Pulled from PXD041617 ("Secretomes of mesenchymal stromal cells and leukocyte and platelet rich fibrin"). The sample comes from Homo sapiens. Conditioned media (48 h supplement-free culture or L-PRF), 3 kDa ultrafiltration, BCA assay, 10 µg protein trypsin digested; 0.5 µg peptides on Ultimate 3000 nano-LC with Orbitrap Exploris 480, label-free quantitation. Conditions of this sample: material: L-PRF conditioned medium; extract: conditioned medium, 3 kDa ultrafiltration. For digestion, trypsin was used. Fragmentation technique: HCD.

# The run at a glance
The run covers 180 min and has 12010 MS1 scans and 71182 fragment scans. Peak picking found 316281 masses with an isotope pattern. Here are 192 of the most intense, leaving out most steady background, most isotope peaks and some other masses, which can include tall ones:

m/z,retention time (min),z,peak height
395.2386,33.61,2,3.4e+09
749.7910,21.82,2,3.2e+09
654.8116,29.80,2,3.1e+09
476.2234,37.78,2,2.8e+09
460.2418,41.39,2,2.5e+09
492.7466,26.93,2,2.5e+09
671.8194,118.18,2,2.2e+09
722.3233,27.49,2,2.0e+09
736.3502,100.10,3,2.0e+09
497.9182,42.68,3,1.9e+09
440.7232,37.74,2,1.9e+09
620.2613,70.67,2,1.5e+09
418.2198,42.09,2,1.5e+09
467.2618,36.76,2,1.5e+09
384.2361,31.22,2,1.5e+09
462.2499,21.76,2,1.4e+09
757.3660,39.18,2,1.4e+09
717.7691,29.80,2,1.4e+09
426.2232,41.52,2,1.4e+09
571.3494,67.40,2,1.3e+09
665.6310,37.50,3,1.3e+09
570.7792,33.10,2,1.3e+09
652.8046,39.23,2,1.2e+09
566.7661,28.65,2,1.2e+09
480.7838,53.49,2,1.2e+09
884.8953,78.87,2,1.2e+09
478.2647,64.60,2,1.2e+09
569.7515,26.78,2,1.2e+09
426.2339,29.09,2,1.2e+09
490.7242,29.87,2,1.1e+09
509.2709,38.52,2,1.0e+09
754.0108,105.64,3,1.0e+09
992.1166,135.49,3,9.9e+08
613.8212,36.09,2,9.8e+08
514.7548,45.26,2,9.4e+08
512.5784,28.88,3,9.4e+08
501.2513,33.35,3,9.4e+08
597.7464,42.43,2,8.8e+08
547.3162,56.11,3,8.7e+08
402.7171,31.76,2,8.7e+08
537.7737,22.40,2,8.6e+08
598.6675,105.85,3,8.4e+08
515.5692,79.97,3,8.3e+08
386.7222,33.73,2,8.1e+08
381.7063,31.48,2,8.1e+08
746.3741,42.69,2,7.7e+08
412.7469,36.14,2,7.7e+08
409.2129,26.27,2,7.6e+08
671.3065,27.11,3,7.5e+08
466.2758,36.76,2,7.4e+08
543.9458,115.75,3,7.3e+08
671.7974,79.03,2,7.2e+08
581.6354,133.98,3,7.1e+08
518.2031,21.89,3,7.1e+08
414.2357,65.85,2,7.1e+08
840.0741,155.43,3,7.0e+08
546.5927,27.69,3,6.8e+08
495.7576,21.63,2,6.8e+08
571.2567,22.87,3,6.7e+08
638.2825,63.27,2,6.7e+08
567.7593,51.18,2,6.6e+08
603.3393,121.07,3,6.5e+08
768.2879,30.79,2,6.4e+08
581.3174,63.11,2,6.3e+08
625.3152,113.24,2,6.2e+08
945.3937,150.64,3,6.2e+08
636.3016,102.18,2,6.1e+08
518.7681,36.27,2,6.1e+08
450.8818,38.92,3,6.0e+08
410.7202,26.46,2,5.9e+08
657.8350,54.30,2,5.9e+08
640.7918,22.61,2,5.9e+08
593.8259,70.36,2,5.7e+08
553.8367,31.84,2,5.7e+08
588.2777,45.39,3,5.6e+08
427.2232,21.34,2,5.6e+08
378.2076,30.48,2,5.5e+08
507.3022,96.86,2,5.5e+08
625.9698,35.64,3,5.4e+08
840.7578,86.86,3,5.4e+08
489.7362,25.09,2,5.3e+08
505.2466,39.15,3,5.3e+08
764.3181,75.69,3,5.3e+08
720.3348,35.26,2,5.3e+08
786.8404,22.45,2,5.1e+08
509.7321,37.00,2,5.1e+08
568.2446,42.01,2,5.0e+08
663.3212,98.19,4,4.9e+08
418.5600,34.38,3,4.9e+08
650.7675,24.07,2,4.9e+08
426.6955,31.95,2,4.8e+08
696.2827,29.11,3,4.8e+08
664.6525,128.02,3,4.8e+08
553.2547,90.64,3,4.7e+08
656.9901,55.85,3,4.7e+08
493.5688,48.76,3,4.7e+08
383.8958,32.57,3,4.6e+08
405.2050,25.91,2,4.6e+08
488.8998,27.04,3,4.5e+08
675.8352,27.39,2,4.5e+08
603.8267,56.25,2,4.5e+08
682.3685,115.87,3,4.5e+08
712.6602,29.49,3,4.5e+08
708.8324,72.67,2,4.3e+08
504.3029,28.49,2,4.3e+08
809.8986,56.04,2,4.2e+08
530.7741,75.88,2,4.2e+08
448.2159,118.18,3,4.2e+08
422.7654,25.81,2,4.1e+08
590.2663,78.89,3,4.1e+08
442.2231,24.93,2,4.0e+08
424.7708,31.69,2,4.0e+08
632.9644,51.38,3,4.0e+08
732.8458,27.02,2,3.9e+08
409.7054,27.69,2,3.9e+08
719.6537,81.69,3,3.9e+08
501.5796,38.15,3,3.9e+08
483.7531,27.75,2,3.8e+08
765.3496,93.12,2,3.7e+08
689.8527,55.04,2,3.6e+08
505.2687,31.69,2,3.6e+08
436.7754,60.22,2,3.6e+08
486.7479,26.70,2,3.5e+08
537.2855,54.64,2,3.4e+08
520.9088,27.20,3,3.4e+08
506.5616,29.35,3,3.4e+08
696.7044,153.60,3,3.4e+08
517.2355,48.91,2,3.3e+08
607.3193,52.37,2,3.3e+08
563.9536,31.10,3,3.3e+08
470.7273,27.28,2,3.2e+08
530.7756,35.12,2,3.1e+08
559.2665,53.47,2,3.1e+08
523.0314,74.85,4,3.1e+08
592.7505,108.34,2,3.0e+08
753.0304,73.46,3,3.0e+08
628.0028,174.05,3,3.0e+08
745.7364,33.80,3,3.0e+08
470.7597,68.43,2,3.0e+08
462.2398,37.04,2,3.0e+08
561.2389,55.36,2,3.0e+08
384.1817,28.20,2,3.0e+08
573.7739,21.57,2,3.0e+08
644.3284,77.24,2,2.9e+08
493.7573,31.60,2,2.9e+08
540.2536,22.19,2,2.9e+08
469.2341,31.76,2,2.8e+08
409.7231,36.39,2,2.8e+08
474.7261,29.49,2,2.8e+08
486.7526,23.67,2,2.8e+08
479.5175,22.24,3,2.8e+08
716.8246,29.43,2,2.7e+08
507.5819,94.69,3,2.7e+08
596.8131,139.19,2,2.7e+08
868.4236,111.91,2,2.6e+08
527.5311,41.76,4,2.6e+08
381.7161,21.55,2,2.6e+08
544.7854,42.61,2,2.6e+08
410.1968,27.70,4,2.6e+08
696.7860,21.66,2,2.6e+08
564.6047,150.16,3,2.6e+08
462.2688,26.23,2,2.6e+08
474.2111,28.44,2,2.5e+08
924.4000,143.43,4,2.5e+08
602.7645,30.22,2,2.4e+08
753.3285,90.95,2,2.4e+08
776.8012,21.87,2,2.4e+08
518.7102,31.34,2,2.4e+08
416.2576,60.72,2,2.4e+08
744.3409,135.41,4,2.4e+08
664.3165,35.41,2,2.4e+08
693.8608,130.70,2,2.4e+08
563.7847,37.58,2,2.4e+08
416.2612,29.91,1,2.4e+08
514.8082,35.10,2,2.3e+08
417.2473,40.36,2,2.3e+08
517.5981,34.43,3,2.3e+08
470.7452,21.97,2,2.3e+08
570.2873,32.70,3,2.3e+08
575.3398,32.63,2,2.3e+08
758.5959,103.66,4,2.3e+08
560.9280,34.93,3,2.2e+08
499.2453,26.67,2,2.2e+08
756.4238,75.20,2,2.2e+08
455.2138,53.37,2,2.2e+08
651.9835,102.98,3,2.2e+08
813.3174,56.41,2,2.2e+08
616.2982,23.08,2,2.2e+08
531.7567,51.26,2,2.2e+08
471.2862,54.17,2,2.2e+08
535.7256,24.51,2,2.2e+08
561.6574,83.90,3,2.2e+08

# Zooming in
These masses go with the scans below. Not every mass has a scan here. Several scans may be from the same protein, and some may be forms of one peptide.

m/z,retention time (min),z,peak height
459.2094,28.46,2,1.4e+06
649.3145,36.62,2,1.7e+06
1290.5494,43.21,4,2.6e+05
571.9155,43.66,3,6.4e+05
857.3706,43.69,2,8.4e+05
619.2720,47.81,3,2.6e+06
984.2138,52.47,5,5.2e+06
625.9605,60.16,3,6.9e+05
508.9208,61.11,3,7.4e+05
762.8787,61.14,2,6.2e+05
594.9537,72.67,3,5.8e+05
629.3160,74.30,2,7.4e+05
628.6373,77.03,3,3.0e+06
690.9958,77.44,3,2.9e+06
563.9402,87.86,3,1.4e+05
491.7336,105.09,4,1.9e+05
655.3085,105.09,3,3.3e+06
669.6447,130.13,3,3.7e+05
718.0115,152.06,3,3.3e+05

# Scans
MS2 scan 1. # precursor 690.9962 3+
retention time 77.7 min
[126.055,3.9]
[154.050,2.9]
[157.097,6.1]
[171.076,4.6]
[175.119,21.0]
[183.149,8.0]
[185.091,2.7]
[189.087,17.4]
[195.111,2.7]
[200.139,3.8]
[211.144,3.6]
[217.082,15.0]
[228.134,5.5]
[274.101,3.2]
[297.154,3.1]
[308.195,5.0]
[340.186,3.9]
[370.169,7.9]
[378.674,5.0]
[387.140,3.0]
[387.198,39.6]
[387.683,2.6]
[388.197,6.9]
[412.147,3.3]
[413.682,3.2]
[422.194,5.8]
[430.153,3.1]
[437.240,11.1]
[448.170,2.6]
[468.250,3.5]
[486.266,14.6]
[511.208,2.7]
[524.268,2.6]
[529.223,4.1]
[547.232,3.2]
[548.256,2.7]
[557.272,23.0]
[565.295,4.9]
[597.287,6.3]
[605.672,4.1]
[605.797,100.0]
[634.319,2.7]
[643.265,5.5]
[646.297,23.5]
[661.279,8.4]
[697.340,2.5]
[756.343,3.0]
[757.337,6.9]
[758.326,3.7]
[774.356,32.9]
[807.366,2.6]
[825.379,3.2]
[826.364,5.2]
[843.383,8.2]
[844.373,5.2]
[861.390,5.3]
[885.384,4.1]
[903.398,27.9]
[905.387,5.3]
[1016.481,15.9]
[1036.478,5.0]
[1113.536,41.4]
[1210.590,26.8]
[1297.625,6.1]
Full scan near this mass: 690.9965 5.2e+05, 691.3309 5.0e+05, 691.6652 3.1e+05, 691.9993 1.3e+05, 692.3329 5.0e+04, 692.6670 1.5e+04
Proposed sequence: SEGSSVNLSPPLEQC[+57.0215]VPDR
Reliability: very high, 99%
Source protein: Prothrombin (F2, P00734)
Fragment annotation: 157.097 internal-SP-CO, 175.119 y1, 183.149 internal-PL-CO, 185.091 internal-SP, 189.087 a2, 195.111 internal-PP, 200.139 internal-NL-CO, 211.144 internal-PL, 217.082 b2, 228.134 internal-NL, 274.101 b3, 308.195 internal-PPL, 340.186 internal-PLE, 370.169 y3-NH3, 378.674 y6-H2O 2+, 387.198 y3, 387.683 y6 2+, 430.153 b5-H2O, 437.240 internal-PPLE, 448.170 b5, 486.266 y4, 529.223 b6-H2O, 547.232 b6, 557.272 y9 2+, 565.295 internal-PPLEQ, 597.287 y10-NH3 2+, 605.797 y10 2+, 643.265 b7-H2O, 646.297 y5, 661.279 b7, 697.340 y12-NH3 2+, 757.337 b8-NH3, 774.356 b8, 843.383 b9-H2O, 844.373 b9-NH3, 861.390 b9, 885.384 y7-H2O, 903.398 y7, 1016.481 y8, 1113.536 y9, 1210.590 y10, 1297.625 b13

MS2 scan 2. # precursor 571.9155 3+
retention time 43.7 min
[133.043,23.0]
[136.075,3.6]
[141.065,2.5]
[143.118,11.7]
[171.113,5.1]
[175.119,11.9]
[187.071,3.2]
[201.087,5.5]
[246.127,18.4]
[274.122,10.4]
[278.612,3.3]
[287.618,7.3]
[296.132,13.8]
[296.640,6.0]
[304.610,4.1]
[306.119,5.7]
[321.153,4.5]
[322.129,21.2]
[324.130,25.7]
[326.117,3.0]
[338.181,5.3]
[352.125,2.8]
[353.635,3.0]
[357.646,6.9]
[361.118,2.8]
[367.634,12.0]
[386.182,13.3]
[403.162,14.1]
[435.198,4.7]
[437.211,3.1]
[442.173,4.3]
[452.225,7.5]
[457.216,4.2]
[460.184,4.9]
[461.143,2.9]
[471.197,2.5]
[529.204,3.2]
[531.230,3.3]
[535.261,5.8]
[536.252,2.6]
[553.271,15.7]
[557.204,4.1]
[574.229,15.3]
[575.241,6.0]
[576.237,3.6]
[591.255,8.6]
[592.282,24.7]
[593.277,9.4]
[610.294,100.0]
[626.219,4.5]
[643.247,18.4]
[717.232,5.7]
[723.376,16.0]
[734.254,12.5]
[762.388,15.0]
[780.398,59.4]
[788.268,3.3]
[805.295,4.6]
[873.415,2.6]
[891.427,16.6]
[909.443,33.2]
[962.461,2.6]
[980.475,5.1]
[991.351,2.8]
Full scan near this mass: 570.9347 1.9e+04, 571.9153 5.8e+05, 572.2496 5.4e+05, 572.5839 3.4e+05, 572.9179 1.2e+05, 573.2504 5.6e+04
Proposed sequence: C[+57.0215]LEGNC[+57.0215]AEGLGTNYR
Reliability: very high, 99%
Source protein: Prothrombin (F2, P00734)
Fragment annotation: 133.043 a1, 136.075 immonium Y, 143.118 internal-GL-CO, 171.113 internal-GL, 175.119 y1, 187.071 internal-EG, 201.087 internal-AE, 246.127 a2, 274.122 b2, 321.153 y2-NH3, 338.181 y2, 361.118 internal-C[+57.0215]AE, 403.162 b3, 435.198 y3-NH3, 442.173 b4-H2O, 452.225 y3, 460.184 b4, 461.143 internal-EGNC[+57.0215], 535.261 y4-H2O, 553.271 y4, 557.204 b5-NH3, 574.229 b5, 592.282 y5-H2O, 610.294 y5, 717.232 b6-NH3, 723.376 y6, 734.254 b6, 762.388 y7-H2O, 780.398 y7, 788.268 b7-NH3, 805.295 b7, 891.427 y8-H2O, 909.443 y8, 962.461 y9-H2O, 980.475 y9, 991.351 b9

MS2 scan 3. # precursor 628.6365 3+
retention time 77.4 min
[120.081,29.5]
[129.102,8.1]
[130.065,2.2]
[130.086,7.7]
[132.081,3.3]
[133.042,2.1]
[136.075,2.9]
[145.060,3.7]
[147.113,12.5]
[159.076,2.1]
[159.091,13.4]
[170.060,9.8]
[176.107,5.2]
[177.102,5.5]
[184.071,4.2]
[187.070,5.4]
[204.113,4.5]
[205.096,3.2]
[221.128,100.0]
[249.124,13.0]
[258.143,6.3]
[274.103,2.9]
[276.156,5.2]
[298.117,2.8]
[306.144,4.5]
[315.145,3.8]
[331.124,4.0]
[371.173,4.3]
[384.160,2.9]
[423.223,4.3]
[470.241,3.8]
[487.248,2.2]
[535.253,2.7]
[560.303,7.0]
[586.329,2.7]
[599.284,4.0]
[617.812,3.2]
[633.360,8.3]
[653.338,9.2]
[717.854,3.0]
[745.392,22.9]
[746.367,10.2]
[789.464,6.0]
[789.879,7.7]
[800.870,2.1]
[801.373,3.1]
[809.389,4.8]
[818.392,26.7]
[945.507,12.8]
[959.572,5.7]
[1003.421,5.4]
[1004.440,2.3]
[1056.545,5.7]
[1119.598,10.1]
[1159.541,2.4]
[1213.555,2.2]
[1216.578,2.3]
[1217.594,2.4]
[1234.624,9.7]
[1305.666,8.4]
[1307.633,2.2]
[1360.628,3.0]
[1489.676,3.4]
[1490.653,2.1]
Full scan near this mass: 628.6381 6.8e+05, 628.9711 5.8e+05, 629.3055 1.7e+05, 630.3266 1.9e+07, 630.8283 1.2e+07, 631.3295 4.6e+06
Proposed sequence: TFGSGEADC[+57.0215]GLRPLFEK
Reliability: very high, 99%
Source protein: Prothrombin (F2, P00734)
Fragment annotation: 120.081 immonium F, 129.102 y1-H2O, 130.086 y1-NH3, 133.042 immonium C(cam), 145.060 internal-GS, 147.113 y1, 159.076 internal-GE-CO, 177.102 internal-FG-CO, 187.070 internal-GE, 205.096 internal-FG, 221.128 a2, 249.124 b2, 258.143 y2-H2O, 274.103 internal-SGE, 276.156 y2, 306.144 b3, 331.124 internal-GSGE, 423.223 y3, 487.248 internal-C[+57.0215]GLR, 560.303 y9 2+, 617.812 y10 2+, 633.360 y5, 653.338 y11 2+, 717.854 y12 2+, 746.367 y13 2+, 789.464 y6, 789.879 y14 2+, 809.389 y15-H2O 2+, 818.392 y15 2+, 959.572 y8, 1119.598 y9, 1217.594 y10-NH3, 1234.624 y10, 1305.666 y11

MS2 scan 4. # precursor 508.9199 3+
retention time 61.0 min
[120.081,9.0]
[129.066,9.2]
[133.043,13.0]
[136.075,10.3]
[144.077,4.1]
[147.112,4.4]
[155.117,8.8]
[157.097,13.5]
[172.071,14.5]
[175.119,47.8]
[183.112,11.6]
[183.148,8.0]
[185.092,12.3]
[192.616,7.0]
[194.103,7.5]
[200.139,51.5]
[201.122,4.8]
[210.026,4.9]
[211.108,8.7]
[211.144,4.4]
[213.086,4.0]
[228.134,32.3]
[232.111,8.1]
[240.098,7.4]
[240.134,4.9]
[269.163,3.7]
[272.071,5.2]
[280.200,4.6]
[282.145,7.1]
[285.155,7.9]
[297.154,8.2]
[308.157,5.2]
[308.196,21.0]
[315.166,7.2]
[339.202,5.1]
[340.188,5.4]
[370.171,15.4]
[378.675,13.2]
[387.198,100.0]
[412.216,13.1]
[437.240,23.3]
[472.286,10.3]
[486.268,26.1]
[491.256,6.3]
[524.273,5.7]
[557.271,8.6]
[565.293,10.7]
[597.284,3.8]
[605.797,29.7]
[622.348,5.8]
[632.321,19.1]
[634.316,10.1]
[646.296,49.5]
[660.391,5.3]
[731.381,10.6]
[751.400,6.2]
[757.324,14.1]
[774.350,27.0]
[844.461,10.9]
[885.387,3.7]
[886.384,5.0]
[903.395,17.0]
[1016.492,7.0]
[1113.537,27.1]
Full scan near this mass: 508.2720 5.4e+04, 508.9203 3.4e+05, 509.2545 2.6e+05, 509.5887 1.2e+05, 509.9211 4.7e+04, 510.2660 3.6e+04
Relative to scan 1, this peptide measures about 546.23 Da lighter. Shared peaks include that scan's y3, y4, y5, y7, y8, y9, y9 2+ and y10 2+. Moved by the same mass: that scan's b8 to 228.134 (b2 here), b9 to 315.166 (b3 here), b13 to 751.400 (b7 here).
Proposed sequence: NLSPPLEQC[+57.0215]VPDR
Reliability: very high, 99%
Source protein: Prothrombin (F2, P00734)
Fragment annotation: 133.043 immonium C(cam), 157.097 internal-SP-CO, 175.119 y1, 183.112 internal-LS-H2O, 183.148 internal-PL-CO, 185.092 internal-SP, 194.103 y3 2+, 200.139 a2, 201.122 internal-LS, 211.108 b2-NH3, 211.144 internal-PL, 213.086 internal-PD, 228.134 b2, 282.145 internal-SPP, 297.154 b3-H2O, 308.196 internal-PPL, 315.166 b3, 340.188 internal-PLE, 370.171 y3-NH3, 378.675 y6-H2O 2+, 387.198 y3, 412.216 b4, 437.240 internal-PPLE, 486.268 y4, 491.256 b5-H2O, 557.271 y9 2+, 597.284 y10-NH3 2+, 605.797 y10 2+, 622.348 b6, 646.296 y5, 751.400 b7, 757.324 y6-NH3, 774.350 y6, 885.387 y7-H2O, 903.395 y7, 1016.492 y8, 1113.537 y9

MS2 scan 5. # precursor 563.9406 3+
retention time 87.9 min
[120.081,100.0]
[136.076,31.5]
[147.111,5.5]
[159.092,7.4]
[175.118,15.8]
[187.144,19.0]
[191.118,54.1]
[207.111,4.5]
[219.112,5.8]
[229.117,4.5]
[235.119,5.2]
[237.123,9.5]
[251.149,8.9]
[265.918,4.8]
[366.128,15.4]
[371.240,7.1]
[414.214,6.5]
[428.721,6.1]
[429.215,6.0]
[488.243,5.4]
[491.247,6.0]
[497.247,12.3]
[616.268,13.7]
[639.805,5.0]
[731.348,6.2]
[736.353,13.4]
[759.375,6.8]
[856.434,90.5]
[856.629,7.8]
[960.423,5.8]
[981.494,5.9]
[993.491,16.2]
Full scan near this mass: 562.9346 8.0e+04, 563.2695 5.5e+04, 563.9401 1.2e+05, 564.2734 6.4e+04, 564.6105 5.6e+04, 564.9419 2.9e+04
Proposed sequence: AFSDYIHPVC[+57.0215]LPDR
Reliability: high, 85%
Source protein: Prothrombin (F2, P00734)
Fragment annotation: 120.081 immonium F, 136.076 immonium Y, 175.118 y1, 191.118 a2, 219.112 b2, 235.119 internal-HP, 251.149 internal-IH, 366.128 internal-SDY, 414.214 internal-YIH, 428.721 y7 2+, 488.243 y8-H2O 2+, 497.247 y8 2+, 736.353 y12 2+, 759.375 y6, 856.434 y7, 993.491 y8

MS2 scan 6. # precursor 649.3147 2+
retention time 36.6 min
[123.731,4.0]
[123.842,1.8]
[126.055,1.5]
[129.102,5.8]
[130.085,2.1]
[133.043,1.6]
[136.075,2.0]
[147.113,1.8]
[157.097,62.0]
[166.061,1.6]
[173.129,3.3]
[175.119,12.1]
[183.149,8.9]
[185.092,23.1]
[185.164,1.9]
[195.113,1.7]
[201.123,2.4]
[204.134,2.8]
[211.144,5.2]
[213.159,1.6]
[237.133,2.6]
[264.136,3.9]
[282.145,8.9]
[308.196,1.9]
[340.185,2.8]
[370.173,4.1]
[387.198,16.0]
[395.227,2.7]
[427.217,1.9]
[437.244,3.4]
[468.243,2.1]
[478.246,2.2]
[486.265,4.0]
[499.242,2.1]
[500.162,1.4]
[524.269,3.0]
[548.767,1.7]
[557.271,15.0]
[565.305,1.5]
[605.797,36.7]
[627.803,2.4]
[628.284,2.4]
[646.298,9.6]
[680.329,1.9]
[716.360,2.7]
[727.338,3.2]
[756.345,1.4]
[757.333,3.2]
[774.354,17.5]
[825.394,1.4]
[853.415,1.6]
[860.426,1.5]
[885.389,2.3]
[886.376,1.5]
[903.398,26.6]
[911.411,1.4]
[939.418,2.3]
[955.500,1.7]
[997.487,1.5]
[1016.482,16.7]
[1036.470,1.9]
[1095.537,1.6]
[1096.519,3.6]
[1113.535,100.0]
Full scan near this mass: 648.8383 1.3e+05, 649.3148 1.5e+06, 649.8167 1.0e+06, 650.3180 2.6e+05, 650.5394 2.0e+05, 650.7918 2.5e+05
Compared with scan 4, this peptide measures about 227.12 Da lighter. The peaks in common include that scan's y4, y5, y6, y7, y8, y9, y9 2+ and y10 2+. Shifted by that mass: scan 4's b4 to 185.092 (b2 here), b6 to 395.227 (b4 here), b7 to 524.269 (b5 here).
Proposed sequence: SPPLEQC[+57.0215]VPDR
Reliability: very high, 99%
Source protein: Prothrombin (F2, P00734)
Fragment annotation: 133.043 immonium C(cam), 157.097 a2, 175.119 y1, 183.149 internal-PL-CO, 185.092 b2, 195.113 internal-PP, 211.144 internal-PL, 264.136 b3-H2O, 282.145 b3, 308.196 internal-PPL, 340.185 internal-PLE, 370.173 y3-NH3, 387.198 y3, 395.227 b4, 468.243 internal-PLEQ, 486.265 y4, 524.269 b5, 557.271 y9 2+, 605.797 y10 2+, 628.284 y5-H2O, 646.298 y5, 727.338 internal-PLEQC[+57.0215]V, 756.345 y6-H2O, 757.333 y6-NH3, 774.354 y6, 885.389 y7-H2O, 886.376 y7-NH3, 903.398 y7, 1016.482 y8, 1113.535 y9

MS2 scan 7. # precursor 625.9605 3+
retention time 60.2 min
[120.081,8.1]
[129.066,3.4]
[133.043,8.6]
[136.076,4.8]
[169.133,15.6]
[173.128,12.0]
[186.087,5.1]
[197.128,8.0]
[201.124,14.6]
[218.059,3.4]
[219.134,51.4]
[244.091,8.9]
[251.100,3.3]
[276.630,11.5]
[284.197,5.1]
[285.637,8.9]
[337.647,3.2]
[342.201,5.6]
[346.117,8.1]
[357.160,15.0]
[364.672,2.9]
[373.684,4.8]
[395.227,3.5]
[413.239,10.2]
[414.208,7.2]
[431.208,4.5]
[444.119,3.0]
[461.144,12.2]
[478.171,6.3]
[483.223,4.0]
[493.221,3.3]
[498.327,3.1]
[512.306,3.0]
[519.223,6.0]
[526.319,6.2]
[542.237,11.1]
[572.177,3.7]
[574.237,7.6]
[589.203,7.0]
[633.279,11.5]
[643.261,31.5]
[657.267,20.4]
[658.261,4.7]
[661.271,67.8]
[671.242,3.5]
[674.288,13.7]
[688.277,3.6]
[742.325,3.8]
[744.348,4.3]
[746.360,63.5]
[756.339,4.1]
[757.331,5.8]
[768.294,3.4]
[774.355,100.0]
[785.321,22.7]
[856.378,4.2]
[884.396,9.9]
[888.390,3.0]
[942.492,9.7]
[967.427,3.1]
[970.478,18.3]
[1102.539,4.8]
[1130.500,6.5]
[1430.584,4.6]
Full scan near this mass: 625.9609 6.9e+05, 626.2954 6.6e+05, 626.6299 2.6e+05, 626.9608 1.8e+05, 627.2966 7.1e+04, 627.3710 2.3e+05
Proposed sequence: RQEC[+57.0215]SIPVC[+57.0215]GQDQVTV
Reliability: high, 90%
Source protein: Prothrombin (F2, P00734)
Fragment annotation: 133.043 immonium C(cam), 169.133 internal-PV-CO, 186.087 internal-GQ, 197.128 internal-PV, 201.124 y2-H2O, 218.059 internal-C[+57.0215]G, 219.134 y2, 244.091 internal-QD, 346.117 internal-C[+57.0215]GQ, 357.160 internal-PVC[+57.0215], 414.208 b3, 461.144 internal-C[+57.0215]GQD, 542.237 internal-PVC[+57.0215]GQ, 574.237 b4, 633.279 a5, 643.261 b5-H2O, 657.267 internal-PVC[+57.0215]GQD, 661.271 b5, 746.360 y7, 756.339 b6-H2O, 757.331 b6-NH3, 774.355 b6, 888.390 y8-H2O, 970.478 b8, 1130.500 b9

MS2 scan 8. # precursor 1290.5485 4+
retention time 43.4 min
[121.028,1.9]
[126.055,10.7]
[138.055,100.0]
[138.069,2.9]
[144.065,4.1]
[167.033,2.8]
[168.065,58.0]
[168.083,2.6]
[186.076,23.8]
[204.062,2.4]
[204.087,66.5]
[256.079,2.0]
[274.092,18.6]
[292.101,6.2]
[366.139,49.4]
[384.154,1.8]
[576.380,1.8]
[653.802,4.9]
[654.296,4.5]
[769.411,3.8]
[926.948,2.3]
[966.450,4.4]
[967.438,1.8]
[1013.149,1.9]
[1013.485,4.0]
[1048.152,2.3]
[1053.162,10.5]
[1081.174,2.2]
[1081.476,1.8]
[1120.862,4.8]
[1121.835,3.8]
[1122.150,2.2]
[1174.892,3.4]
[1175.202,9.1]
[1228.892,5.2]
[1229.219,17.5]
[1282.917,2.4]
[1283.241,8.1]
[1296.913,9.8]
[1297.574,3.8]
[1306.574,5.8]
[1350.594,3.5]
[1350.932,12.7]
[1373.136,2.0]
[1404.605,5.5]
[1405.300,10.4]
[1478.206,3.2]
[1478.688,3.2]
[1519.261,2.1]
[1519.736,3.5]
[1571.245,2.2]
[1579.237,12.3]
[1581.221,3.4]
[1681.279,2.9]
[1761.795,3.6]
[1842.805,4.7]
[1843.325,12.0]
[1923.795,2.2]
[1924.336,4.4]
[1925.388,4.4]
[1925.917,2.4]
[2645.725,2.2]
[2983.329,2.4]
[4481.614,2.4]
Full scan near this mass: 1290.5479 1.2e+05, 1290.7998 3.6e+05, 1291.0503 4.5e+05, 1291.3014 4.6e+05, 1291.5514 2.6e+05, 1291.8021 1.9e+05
Proposed sequence: unidentified

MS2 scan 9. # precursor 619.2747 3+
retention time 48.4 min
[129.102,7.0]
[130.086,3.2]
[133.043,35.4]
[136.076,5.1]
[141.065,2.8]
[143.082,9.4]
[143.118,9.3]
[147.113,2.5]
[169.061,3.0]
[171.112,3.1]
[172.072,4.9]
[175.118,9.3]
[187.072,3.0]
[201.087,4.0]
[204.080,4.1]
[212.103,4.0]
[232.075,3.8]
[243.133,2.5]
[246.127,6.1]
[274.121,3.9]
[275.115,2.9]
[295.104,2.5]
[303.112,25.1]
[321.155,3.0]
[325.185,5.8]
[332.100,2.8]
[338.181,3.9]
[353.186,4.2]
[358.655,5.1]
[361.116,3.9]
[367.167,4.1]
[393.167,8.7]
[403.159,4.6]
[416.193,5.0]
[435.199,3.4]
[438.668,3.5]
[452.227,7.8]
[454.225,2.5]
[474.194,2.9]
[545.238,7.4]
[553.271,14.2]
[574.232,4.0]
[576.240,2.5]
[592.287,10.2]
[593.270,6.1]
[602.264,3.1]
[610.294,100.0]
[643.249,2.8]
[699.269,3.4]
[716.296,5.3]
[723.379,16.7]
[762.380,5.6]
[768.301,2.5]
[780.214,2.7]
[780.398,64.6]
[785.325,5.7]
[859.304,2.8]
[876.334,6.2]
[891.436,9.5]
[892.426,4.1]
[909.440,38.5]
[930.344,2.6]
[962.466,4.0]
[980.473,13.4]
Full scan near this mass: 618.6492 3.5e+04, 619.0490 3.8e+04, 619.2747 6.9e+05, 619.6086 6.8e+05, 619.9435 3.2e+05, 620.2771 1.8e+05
Relative to scan 2, this peptide measures about 142.08 Da heavier. Shared peaks include that scan's y2, y3, y4, y5, y6, y7, y8 and y9. Moved by the same mass: that scan's b2 to 416.193 (b4 here), b3 to 545.238 (b5 here), b4 to 602.264 (b6 here), b5 to 716.296 (b7 here), b6 to 876.334 (b8 here).
Proposed sequence: AAC[+57.0215]LEGNC[+57.0215]AEGLGTNYR
Reliability: very high, 99%
Source protein: Prothrombin (F2, P00734)
Fragment annotation: 133.043 immonium C(cam), 136.076 immonium Y, 143.082 b2, 143.118 internal-GL-CO, 169.061 internal-EG-H2O, 171.112 internal-GL, 172.072 internal-GN, 175.118 y1, 187.072 internal-EG, 201.087 internal-AE, 204.080 internal-AC[+57.0215]-CO, 232.075 internal-AC[+57.0215], 243.133 internal-LE, 246.127 internal-C[+57.0215]L-CO, 274.121 internal-C[+57.0215]L, 275.115 a3, 303.112 b3, 321.155 y2-NH3, 332.100 internal-GNC[+57.0215], 338.181 y2, 353.186 y6-H2O 2+, 361.116 internal-C[+57.0215]AE, 416.193 b4, 435.199 y3-NH3, 452.227 y3, 545.238 b5, 553.271 y4, 592.287 y5-H2O, 593.270 y5-NH3, 602.264 b6, 610.294 y5, 699.269 b7-NH3, 716.296 b7, 723.379 y6, 762.380 y7-H2O, 780.398 y7, 859.304 b8-NH3, 876.334 b8, 891.436 y8-H2O, 892.426 y8-NH3, 909.440 y8, 930.344 b9-NH3, 962.466 y9-H2O, 980.473 y9

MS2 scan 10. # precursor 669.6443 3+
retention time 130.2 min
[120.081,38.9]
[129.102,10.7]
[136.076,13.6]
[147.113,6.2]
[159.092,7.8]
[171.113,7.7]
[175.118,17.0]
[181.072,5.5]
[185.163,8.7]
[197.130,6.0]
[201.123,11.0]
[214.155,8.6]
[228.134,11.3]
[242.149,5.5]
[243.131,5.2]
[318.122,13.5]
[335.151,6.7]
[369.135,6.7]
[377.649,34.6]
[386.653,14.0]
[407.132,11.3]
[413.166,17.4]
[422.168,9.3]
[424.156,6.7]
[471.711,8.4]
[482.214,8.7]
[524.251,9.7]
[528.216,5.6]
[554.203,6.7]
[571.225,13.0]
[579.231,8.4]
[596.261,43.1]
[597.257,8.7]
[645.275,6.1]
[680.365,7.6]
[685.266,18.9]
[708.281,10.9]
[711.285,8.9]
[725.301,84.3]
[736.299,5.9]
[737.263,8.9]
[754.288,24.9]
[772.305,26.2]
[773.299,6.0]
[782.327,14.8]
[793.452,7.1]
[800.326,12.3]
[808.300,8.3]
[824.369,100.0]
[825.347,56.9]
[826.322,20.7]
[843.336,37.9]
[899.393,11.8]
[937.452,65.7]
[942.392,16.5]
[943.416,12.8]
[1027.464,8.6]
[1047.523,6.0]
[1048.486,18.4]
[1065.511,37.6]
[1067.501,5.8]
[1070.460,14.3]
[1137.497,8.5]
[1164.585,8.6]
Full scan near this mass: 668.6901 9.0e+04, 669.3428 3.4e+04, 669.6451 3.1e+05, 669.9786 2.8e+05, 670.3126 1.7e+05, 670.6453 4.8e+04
Proposed sequence: [+43.0058]-HQDFNSAVQLVENFC[+57.0215]R
Reliability: high, 90%
Source protein: Prothrombin (F2, P00734)
Fragment annotation: 120.081 immonium F, 171.113 internal-AV, 175.118 y1, 181.072 b1, 214.155 internal-QL-CO, 228.134 internal-VQ, 242.149 internal-QL, 318.122 y2-NH3, 335.151 y2, 377.649 b6-H2O 2+, 386.653 b6 2+, 407.132 b3-NH3, 413.166 b7-H2O 2+, 422.168 b7 2+, 424.156 b3, 471.711 b8 2+, 482.214 y3, 524.251 y8-H2O 2+, 554.203 b4-NH3, 571.225 b4, 579.231 y4-NH3, 596.261 y4, 685.266 b5, 708.281 y5-NH3, 725.301 y5, 754.288 b6-H2O, 772.305 b6, 824.369 y6, 843.336 b7, 937.452 y7, 942.392 b8, 1048.486 y8-NH3, 1065.511 y8, 1070.460 b9, 1164.585 y9

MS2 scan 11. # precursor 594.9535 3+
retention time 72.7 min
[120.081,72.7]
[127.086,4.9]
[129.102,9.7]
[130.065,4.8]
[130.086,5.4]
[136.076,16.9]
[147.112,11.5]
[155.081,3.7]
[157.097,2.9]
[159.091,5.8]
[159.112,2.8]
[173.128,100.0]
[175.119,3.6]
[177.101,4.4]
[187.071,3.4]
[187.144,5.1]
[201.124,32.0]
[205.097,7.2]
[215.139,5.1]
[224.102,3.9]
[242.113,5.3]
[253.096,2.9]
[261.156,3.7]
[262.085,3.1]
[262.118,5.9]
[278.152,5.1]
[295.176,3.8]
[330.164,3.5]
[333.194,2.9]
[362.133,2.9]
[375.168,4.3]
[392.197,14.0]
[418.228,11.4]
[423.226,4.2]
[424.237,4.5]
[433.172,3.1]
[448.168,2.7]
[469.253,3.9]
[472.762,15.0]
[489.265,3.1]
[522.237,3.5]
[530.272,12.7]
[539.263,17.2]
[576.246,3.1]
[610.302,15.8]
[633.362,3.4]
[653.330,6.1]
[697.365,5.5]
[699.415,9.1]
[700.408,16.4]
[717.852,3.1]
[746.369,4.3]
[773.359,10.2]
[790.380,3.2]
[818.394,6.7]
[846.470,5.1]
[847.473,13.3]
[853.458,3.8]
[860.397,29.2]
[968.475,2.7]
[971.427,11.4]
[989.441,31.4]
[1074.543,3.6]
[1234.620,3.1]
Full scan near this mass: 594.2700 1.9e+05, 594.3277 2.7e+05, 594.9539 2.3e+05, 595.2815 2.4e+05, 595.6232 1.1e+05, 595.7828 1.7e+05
Against scan 3, this peptide measures about 101.05 Da lighter. Shared peaks include that scan's y1, y3, y5, y10, y11 2+, y12 2+, y13 2+ and y15 2+. Moved by the same mass: that scan's b3 to 205.097 (b2 here).
Proposed sequence: FGSGEADC[+57.0215]GLRPLFEK
Reliability: very high, 98%
Source protein: Prothrombin (F2, P00734)
Fragment annotation: 120.081 immonium F, 129.102 y1-H2O, 130.086 y1-NH3, 147.112 y1, 177.101 a2, 205.097 b2, 423.226 y3, 633.362 y5, 653.330 y11 2+, 717.852 y12 2+, 746.369 y13 2+, 818.394 y15 2+, 1234.620 y10

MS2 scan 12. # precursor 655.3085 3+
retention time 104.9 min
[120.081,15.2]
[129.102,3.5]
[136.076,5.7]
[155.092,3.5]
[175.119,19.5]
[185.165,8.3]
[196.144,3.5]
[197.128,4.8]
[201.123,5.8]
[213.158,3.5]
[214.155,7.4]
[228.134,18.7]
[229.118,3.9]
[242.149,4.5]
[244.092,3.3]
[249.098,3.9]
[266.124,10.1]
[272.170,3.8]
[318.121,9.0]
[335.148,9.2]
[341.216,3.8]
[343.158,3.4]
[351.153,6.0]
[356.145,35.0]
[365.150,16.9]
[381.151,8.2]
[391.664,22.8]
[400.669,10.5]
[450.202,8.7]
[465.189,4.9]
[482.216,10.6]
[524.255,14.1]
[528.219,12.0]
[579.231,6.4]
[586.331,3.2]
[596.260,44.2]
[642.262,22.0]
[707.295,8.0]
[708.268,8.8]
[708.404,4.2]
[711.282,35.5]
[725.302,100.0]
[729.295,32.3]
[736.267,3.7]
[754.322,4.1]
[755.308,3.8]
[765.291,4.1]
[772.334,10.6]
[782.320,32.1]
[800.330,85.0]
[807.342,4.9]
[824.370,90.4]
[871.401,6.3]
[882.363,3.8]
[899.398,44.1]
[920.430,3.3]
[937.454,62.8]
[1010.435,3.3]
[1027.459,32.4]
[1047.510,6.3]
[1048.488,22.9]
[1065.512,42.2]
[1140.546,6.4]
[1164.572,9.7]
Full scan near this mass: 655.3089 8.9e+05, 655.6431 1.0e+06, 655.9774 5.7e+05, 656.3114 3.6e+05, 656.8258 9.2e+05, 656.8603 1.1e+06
Against scan 10, this peptide measures about 43.01 Da lighter. Recurring here: scan 10's y2, y3, y4, y5, y6, y7, y8 and y9. Shifted by that mass, divided by the ion's charge: scan 10's b3 to 381.151, b4 to 528.219, b5 to 642.262, b6 to 729.295, b6 2+ to 365.150.
Proposed sequence: HQDFNSAVQLVENFC[+57.0215]R
Reliability: very high, 99%
Source protein: Prothrombin (F2, P00734)
Fragment annotation: 120.081 immonium F, 175.119 y1, 185.165 internal-LV-CO, 201.123 internal-VE-CO, 213.158 internal-LV, 214.155 internal-QL-CO, 228.134 internal-VQ, 229.118 internal-VE, 242.149 internal-QL, 244.092 internal-QD, 249.098 b2-NH3, 266.124 b2, 318.121 y2-NH3, 335.148 y2, 341.216 internal-VQL, 343.158 internal-VEN, 356.145 b6-H2O 2+, 365.150 b6 2+, 381.151 b3, 391.664 b7-H2O 2+, 400.669 b7 2+, 450.202 b8 2+, 465.189 y3-NH3, 482.216 y3, 524.255 y8-H2O 2+, 528.219 b4, 579.231 y4-NH3, 596.260 y4, 642.262 b5, 707.295 y5-H2O, 708.268 y5-NH3, 711.282 b6-H2O, 725.302 y5, 729.295 b6, 772.334 a7, 782.320 b7-H2O, 800.330 b7, 807.342 y6-NH3, 824.370 y6, 871.401 a8, 899.398 b8, 920.430 y7-NH3, 937.454 y7, 1010.435 b9-NH3, 1027.459 b9, 1047.510 y8-H2O, 1048.488 y8-NH3, 1065.512 y8, 1140.546 b10, 1164.572 y9

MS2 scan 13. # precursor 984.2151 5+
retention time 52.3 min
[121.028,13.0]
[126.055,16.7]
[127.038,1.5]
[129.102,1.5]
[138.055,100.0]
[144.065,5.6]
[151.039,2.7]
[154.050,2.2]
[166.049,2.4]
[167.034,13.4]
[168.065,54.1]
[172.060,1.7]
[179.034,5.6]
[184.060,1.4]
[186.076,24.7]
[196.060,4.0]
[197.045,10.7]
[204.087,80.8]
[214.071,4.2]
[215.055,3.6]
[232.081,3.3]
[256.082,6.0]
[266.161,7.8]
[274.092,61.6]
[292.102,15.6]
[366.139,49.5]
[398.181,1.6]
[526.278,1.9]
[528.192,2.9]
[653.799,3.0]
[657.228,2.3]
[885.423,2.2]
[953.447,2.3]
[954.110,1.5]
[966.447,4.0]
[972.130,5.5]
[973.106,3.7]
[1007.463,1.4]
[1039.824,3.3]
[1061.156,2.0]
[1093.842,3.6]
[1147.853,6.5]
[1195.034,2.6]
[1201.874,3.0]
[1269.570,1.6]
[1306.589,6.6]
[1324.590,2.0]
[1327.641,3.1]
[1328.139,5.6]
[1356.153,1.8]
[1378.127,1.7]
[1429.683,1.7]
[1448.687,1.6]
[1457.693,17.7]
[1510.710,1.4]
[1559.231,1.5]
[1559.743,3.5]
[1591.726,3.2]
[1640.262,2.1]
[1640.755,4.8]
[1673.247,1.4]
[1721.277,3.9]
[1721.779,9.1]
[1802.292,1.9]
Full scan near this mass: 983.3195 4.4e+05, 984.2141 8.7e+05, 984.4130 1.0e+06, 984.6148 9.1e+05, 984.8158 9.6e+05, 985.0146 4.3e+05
Proposed sequence: none found

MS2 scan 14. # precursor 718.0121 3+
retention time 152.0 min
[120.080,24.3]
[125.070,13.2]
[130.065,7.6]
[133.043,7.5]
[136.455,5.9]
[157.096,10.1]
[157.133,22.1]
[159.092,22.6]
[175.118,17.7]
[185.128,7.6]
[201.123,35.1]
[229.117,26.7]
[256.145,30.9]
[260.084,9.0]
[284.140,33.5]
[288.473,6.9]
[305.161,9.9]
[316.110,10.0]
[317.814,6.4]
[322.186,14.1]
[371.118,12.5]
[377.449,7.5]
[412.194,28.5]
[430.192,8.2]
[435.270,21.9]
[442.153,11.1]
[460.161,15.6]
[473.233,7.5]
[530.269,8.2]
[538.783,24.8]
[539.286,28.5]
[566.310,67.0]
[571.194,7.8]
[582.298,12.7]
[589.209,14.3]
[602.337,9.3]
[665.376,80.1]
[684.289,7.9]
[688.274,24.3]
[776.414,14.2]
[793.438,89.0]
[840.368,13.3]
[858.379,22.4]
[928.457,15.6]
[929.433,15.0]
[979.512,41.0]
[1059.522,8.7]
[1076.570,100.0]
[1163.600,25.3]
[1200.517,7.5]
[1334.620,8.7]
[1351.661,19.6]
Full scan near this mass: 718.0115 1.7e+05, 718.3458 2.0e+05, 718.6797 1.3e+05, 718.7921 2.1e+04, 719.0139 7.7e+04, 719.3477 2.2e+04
Proposed sequence: VEGSDAEIGMSPWQVMLFR
Reliability: very high, 99%
Source protein: Prothrombin (F2, P00734)
Fragment annotation: 120.080 immonium F, 159.092 immonium W, 175.118 y1, 201.123 a2, 229.117 b2, 256.145 internal-PW-CO, 260.084 internal-GSD, 284.140 internal-PW, 305.161 y2-NH3, 316.110 internal-DAE, 322.186 y2, 412.194 internal-PWQ, 435.270 y3, 530.269 y8-NH3 2+, 538.783 y8 2+, 539.286 y8 2+ 13C, 566.310 y4, 582.298 y9 2+, 665.376 y5, 688.274 b7, 776.414 y6-NH3, 793.438 y6, 840.368 b9-H2O, 858.379 b9, 979.512 y7, 1076.570 y8, 1163.600 y9, 1334.620 y11-NH3, 1351.661 y11

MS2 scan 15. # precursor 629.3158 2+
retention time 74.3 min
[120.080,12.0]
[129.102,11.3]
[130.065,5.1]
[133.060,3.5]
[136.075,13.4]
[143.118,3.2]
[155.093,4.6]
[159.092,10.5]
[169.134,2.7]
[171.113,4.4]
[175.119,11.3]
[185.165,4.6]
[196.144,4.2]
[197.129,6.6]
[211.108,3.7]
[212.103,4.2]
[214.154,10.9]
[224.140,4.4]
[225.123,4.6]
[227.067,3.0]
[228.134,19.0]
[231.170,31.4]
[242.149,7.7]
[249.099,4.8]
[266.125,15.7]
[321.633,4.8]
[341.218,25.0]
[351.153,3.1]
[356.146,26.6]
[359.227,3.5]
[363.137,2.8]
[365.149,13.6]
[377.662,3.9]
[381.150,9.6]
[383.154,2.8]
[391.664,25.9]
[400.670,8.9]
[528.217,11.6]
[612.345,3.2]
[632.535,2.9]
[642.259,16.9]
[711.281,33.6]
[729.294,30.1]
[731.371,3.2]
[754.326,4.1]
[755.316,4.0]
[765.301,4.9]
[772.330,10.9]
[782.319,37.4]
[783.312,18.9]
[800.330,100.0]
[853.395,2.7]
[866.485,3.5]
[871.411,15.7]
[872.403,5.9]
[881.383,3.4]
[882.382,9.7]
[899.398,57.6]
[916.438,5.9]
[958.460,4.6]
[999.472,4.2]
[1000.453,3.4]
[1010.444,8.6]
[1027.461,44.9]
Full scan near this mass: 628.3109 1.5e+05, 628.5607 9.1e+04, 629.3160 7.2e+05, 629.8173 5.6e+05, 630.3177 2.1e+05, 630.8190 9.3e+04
Compared with scan 12, the neutral mass is about 706.29 Da lighter. Recurring here: that scan's b4, b5, b6, b6 2+, b7, b7 2+, b8 and b9. Shifted by that mass: that scan's y7 to 231.170 (y2 here), y8 to 359.227 (y3 here).
Proposed sequence: HQDFNSAVQLV
Reliability: very high, 99%
Source protein: Prothrombin (F2, P00734)
Fragment annotation: 120.080 immonium F, 143.118 internal-AV-CO, 171.113 internal-AV, 214.154 internal-QL-CO, 228.134 internal-VQ, 231.170 y2, 242.149 internal-QL, 249.099 b2-NH3, 266.125 b2, 321.633 b5 2+, 341.218 y3-H2O, 356.146 b6-H2O 2+, 359.227 y3, 363.137 b3-H2O, 365.149 b6 2+, 381.150 b3, 391.664 b7-H2O 2+, 400.670 b7 2+, 528.217 b4, 642.259 b5, 711.281 b6-H2O, 729.294 b6, 772.330 a7, 782.319 b7-H2O, 783.312 b7-NH3, 800.330 b7, 881.383 b8-H2O, 882.382 b8-NH3, 899.398 b8, 1010.444 b9-NH3, 1027.461 b9

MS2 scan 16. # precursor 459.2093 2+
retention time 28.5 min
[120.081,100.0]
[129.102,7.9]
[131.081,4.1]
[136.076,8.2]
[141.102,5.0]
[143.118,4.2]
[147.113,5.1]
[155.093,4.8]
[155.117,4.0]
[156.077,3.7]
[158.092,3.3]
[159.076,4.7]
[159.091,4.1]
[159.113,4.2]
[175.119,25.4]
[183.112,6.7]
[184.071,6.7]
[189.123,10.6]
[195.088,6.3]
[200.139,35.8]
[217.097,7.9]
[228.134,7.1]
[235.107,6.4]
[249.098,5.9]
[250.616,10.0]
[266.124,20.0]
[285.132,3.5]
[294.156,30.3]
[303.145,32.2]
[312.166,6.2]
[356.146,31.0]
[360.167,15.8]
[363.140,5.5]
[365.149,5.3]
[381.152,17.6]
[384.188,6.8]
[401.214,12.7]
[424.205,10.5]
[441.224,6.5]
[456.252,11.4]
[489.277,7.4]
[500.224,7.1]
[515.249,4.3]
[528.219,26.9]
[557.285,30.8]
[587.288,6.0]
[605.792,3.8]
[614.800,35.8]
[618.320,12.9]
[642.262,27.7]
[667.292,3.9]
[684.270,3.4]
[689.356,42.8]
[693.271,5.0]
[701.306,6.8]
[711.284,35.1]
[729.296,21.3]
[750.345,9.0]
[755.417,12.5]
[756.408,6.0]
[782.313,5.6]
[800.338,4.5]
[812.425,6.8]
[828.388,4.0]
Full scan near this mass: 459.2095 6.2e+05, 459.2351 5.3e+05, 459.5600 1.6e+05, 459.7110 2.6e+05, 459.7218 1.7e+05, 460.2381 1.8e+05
Compared with scan 15, the neutral mass is about 340.21 Da lighter. Recurring here: that scan's b2, b3, b4, b5, b6, b6 2+ and b7.
Proposed sequence: HQDFNSAV
Reliability: very high, 98%
Source protein: Prothrombin (F2, P00734)
Fragment annotation: 120.081 immonium F, 189.123 y2, 249.098 b2-NH3, 266.124 b2, 356.146 b6-H2O 2+, 363.140 b3-H2O, 365.149 b6 2+, 381.152 b3, 500.224 a4, 528.219 b4, 642.262 b5, 711.284 b6-H2O, 729.296 b6, 782.313 b7-H2O, 800.338 b7

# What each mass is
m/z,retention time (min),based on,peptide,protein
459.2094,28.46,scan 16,HQDFNSAV,F2
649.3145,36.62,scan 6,SPPLEQC[+57.0215]VPDR,F2
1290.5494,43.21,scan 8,unknown,-
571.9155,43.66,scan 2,C[+57.0215]LEGNC[+57.0215]AEGLGTNYR,F2
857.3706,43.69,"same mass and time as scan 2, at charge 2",C[+57.0215]LEGNC[+57.0215]AEGLGTNYR,F2
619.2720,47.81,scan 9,AAC[+57.0215]LEGNC[+57.0215]AEGLGTNYR,F2
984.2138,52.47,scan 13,unknown,-
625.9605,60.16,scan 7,RQEC[+57.0215]SIPVC[+57.0215]GQDQVTV,F2
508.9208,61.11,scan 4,NLSPPLEQC[+57.0215]VPDR,F2
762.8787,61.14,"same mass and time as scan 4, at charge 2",NLSPPLEQC[+57.0215]VPDR,F2
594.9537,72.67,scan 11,FGSGEADC[+57.0215]GLRPLFEK,F2
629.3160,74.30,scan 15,HQDFNSAVQLV,F2
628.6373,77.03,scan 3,TFGSGEADC[+57.0215]GLRPLFEK,F2
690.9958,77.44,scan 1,SEGSSVNLSPPLEQC[+57.0215]VPDR,F2
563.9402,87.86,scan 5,AFSDYIHPVC[+57.0215]LPDR,F2
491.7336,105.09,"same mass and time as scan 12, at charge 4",HQDFNSAVQLVENFC[+57.0215]R,F2
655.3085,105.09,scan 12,HQDFNSAVQLVENFC[+57.0215]R,F2
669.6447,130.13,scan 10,[+43.0058]-HQDFNSAVQLVENFC[+57.0215]R,F2
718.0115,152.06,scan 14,VEGSDAEIGMSPWQVMLFR,F2

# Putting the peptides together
- Scans 1, 2, 3, 4, 5, 6, 7, 9, 10, 11, 12, 14, 15 and 16: 13 peptides of Prothrombin (F2, P00734). These scans cover residues 101-117, 178-193, 199-217, 248-263, 328-344, 365-383 and 473-486 of its 622 residues.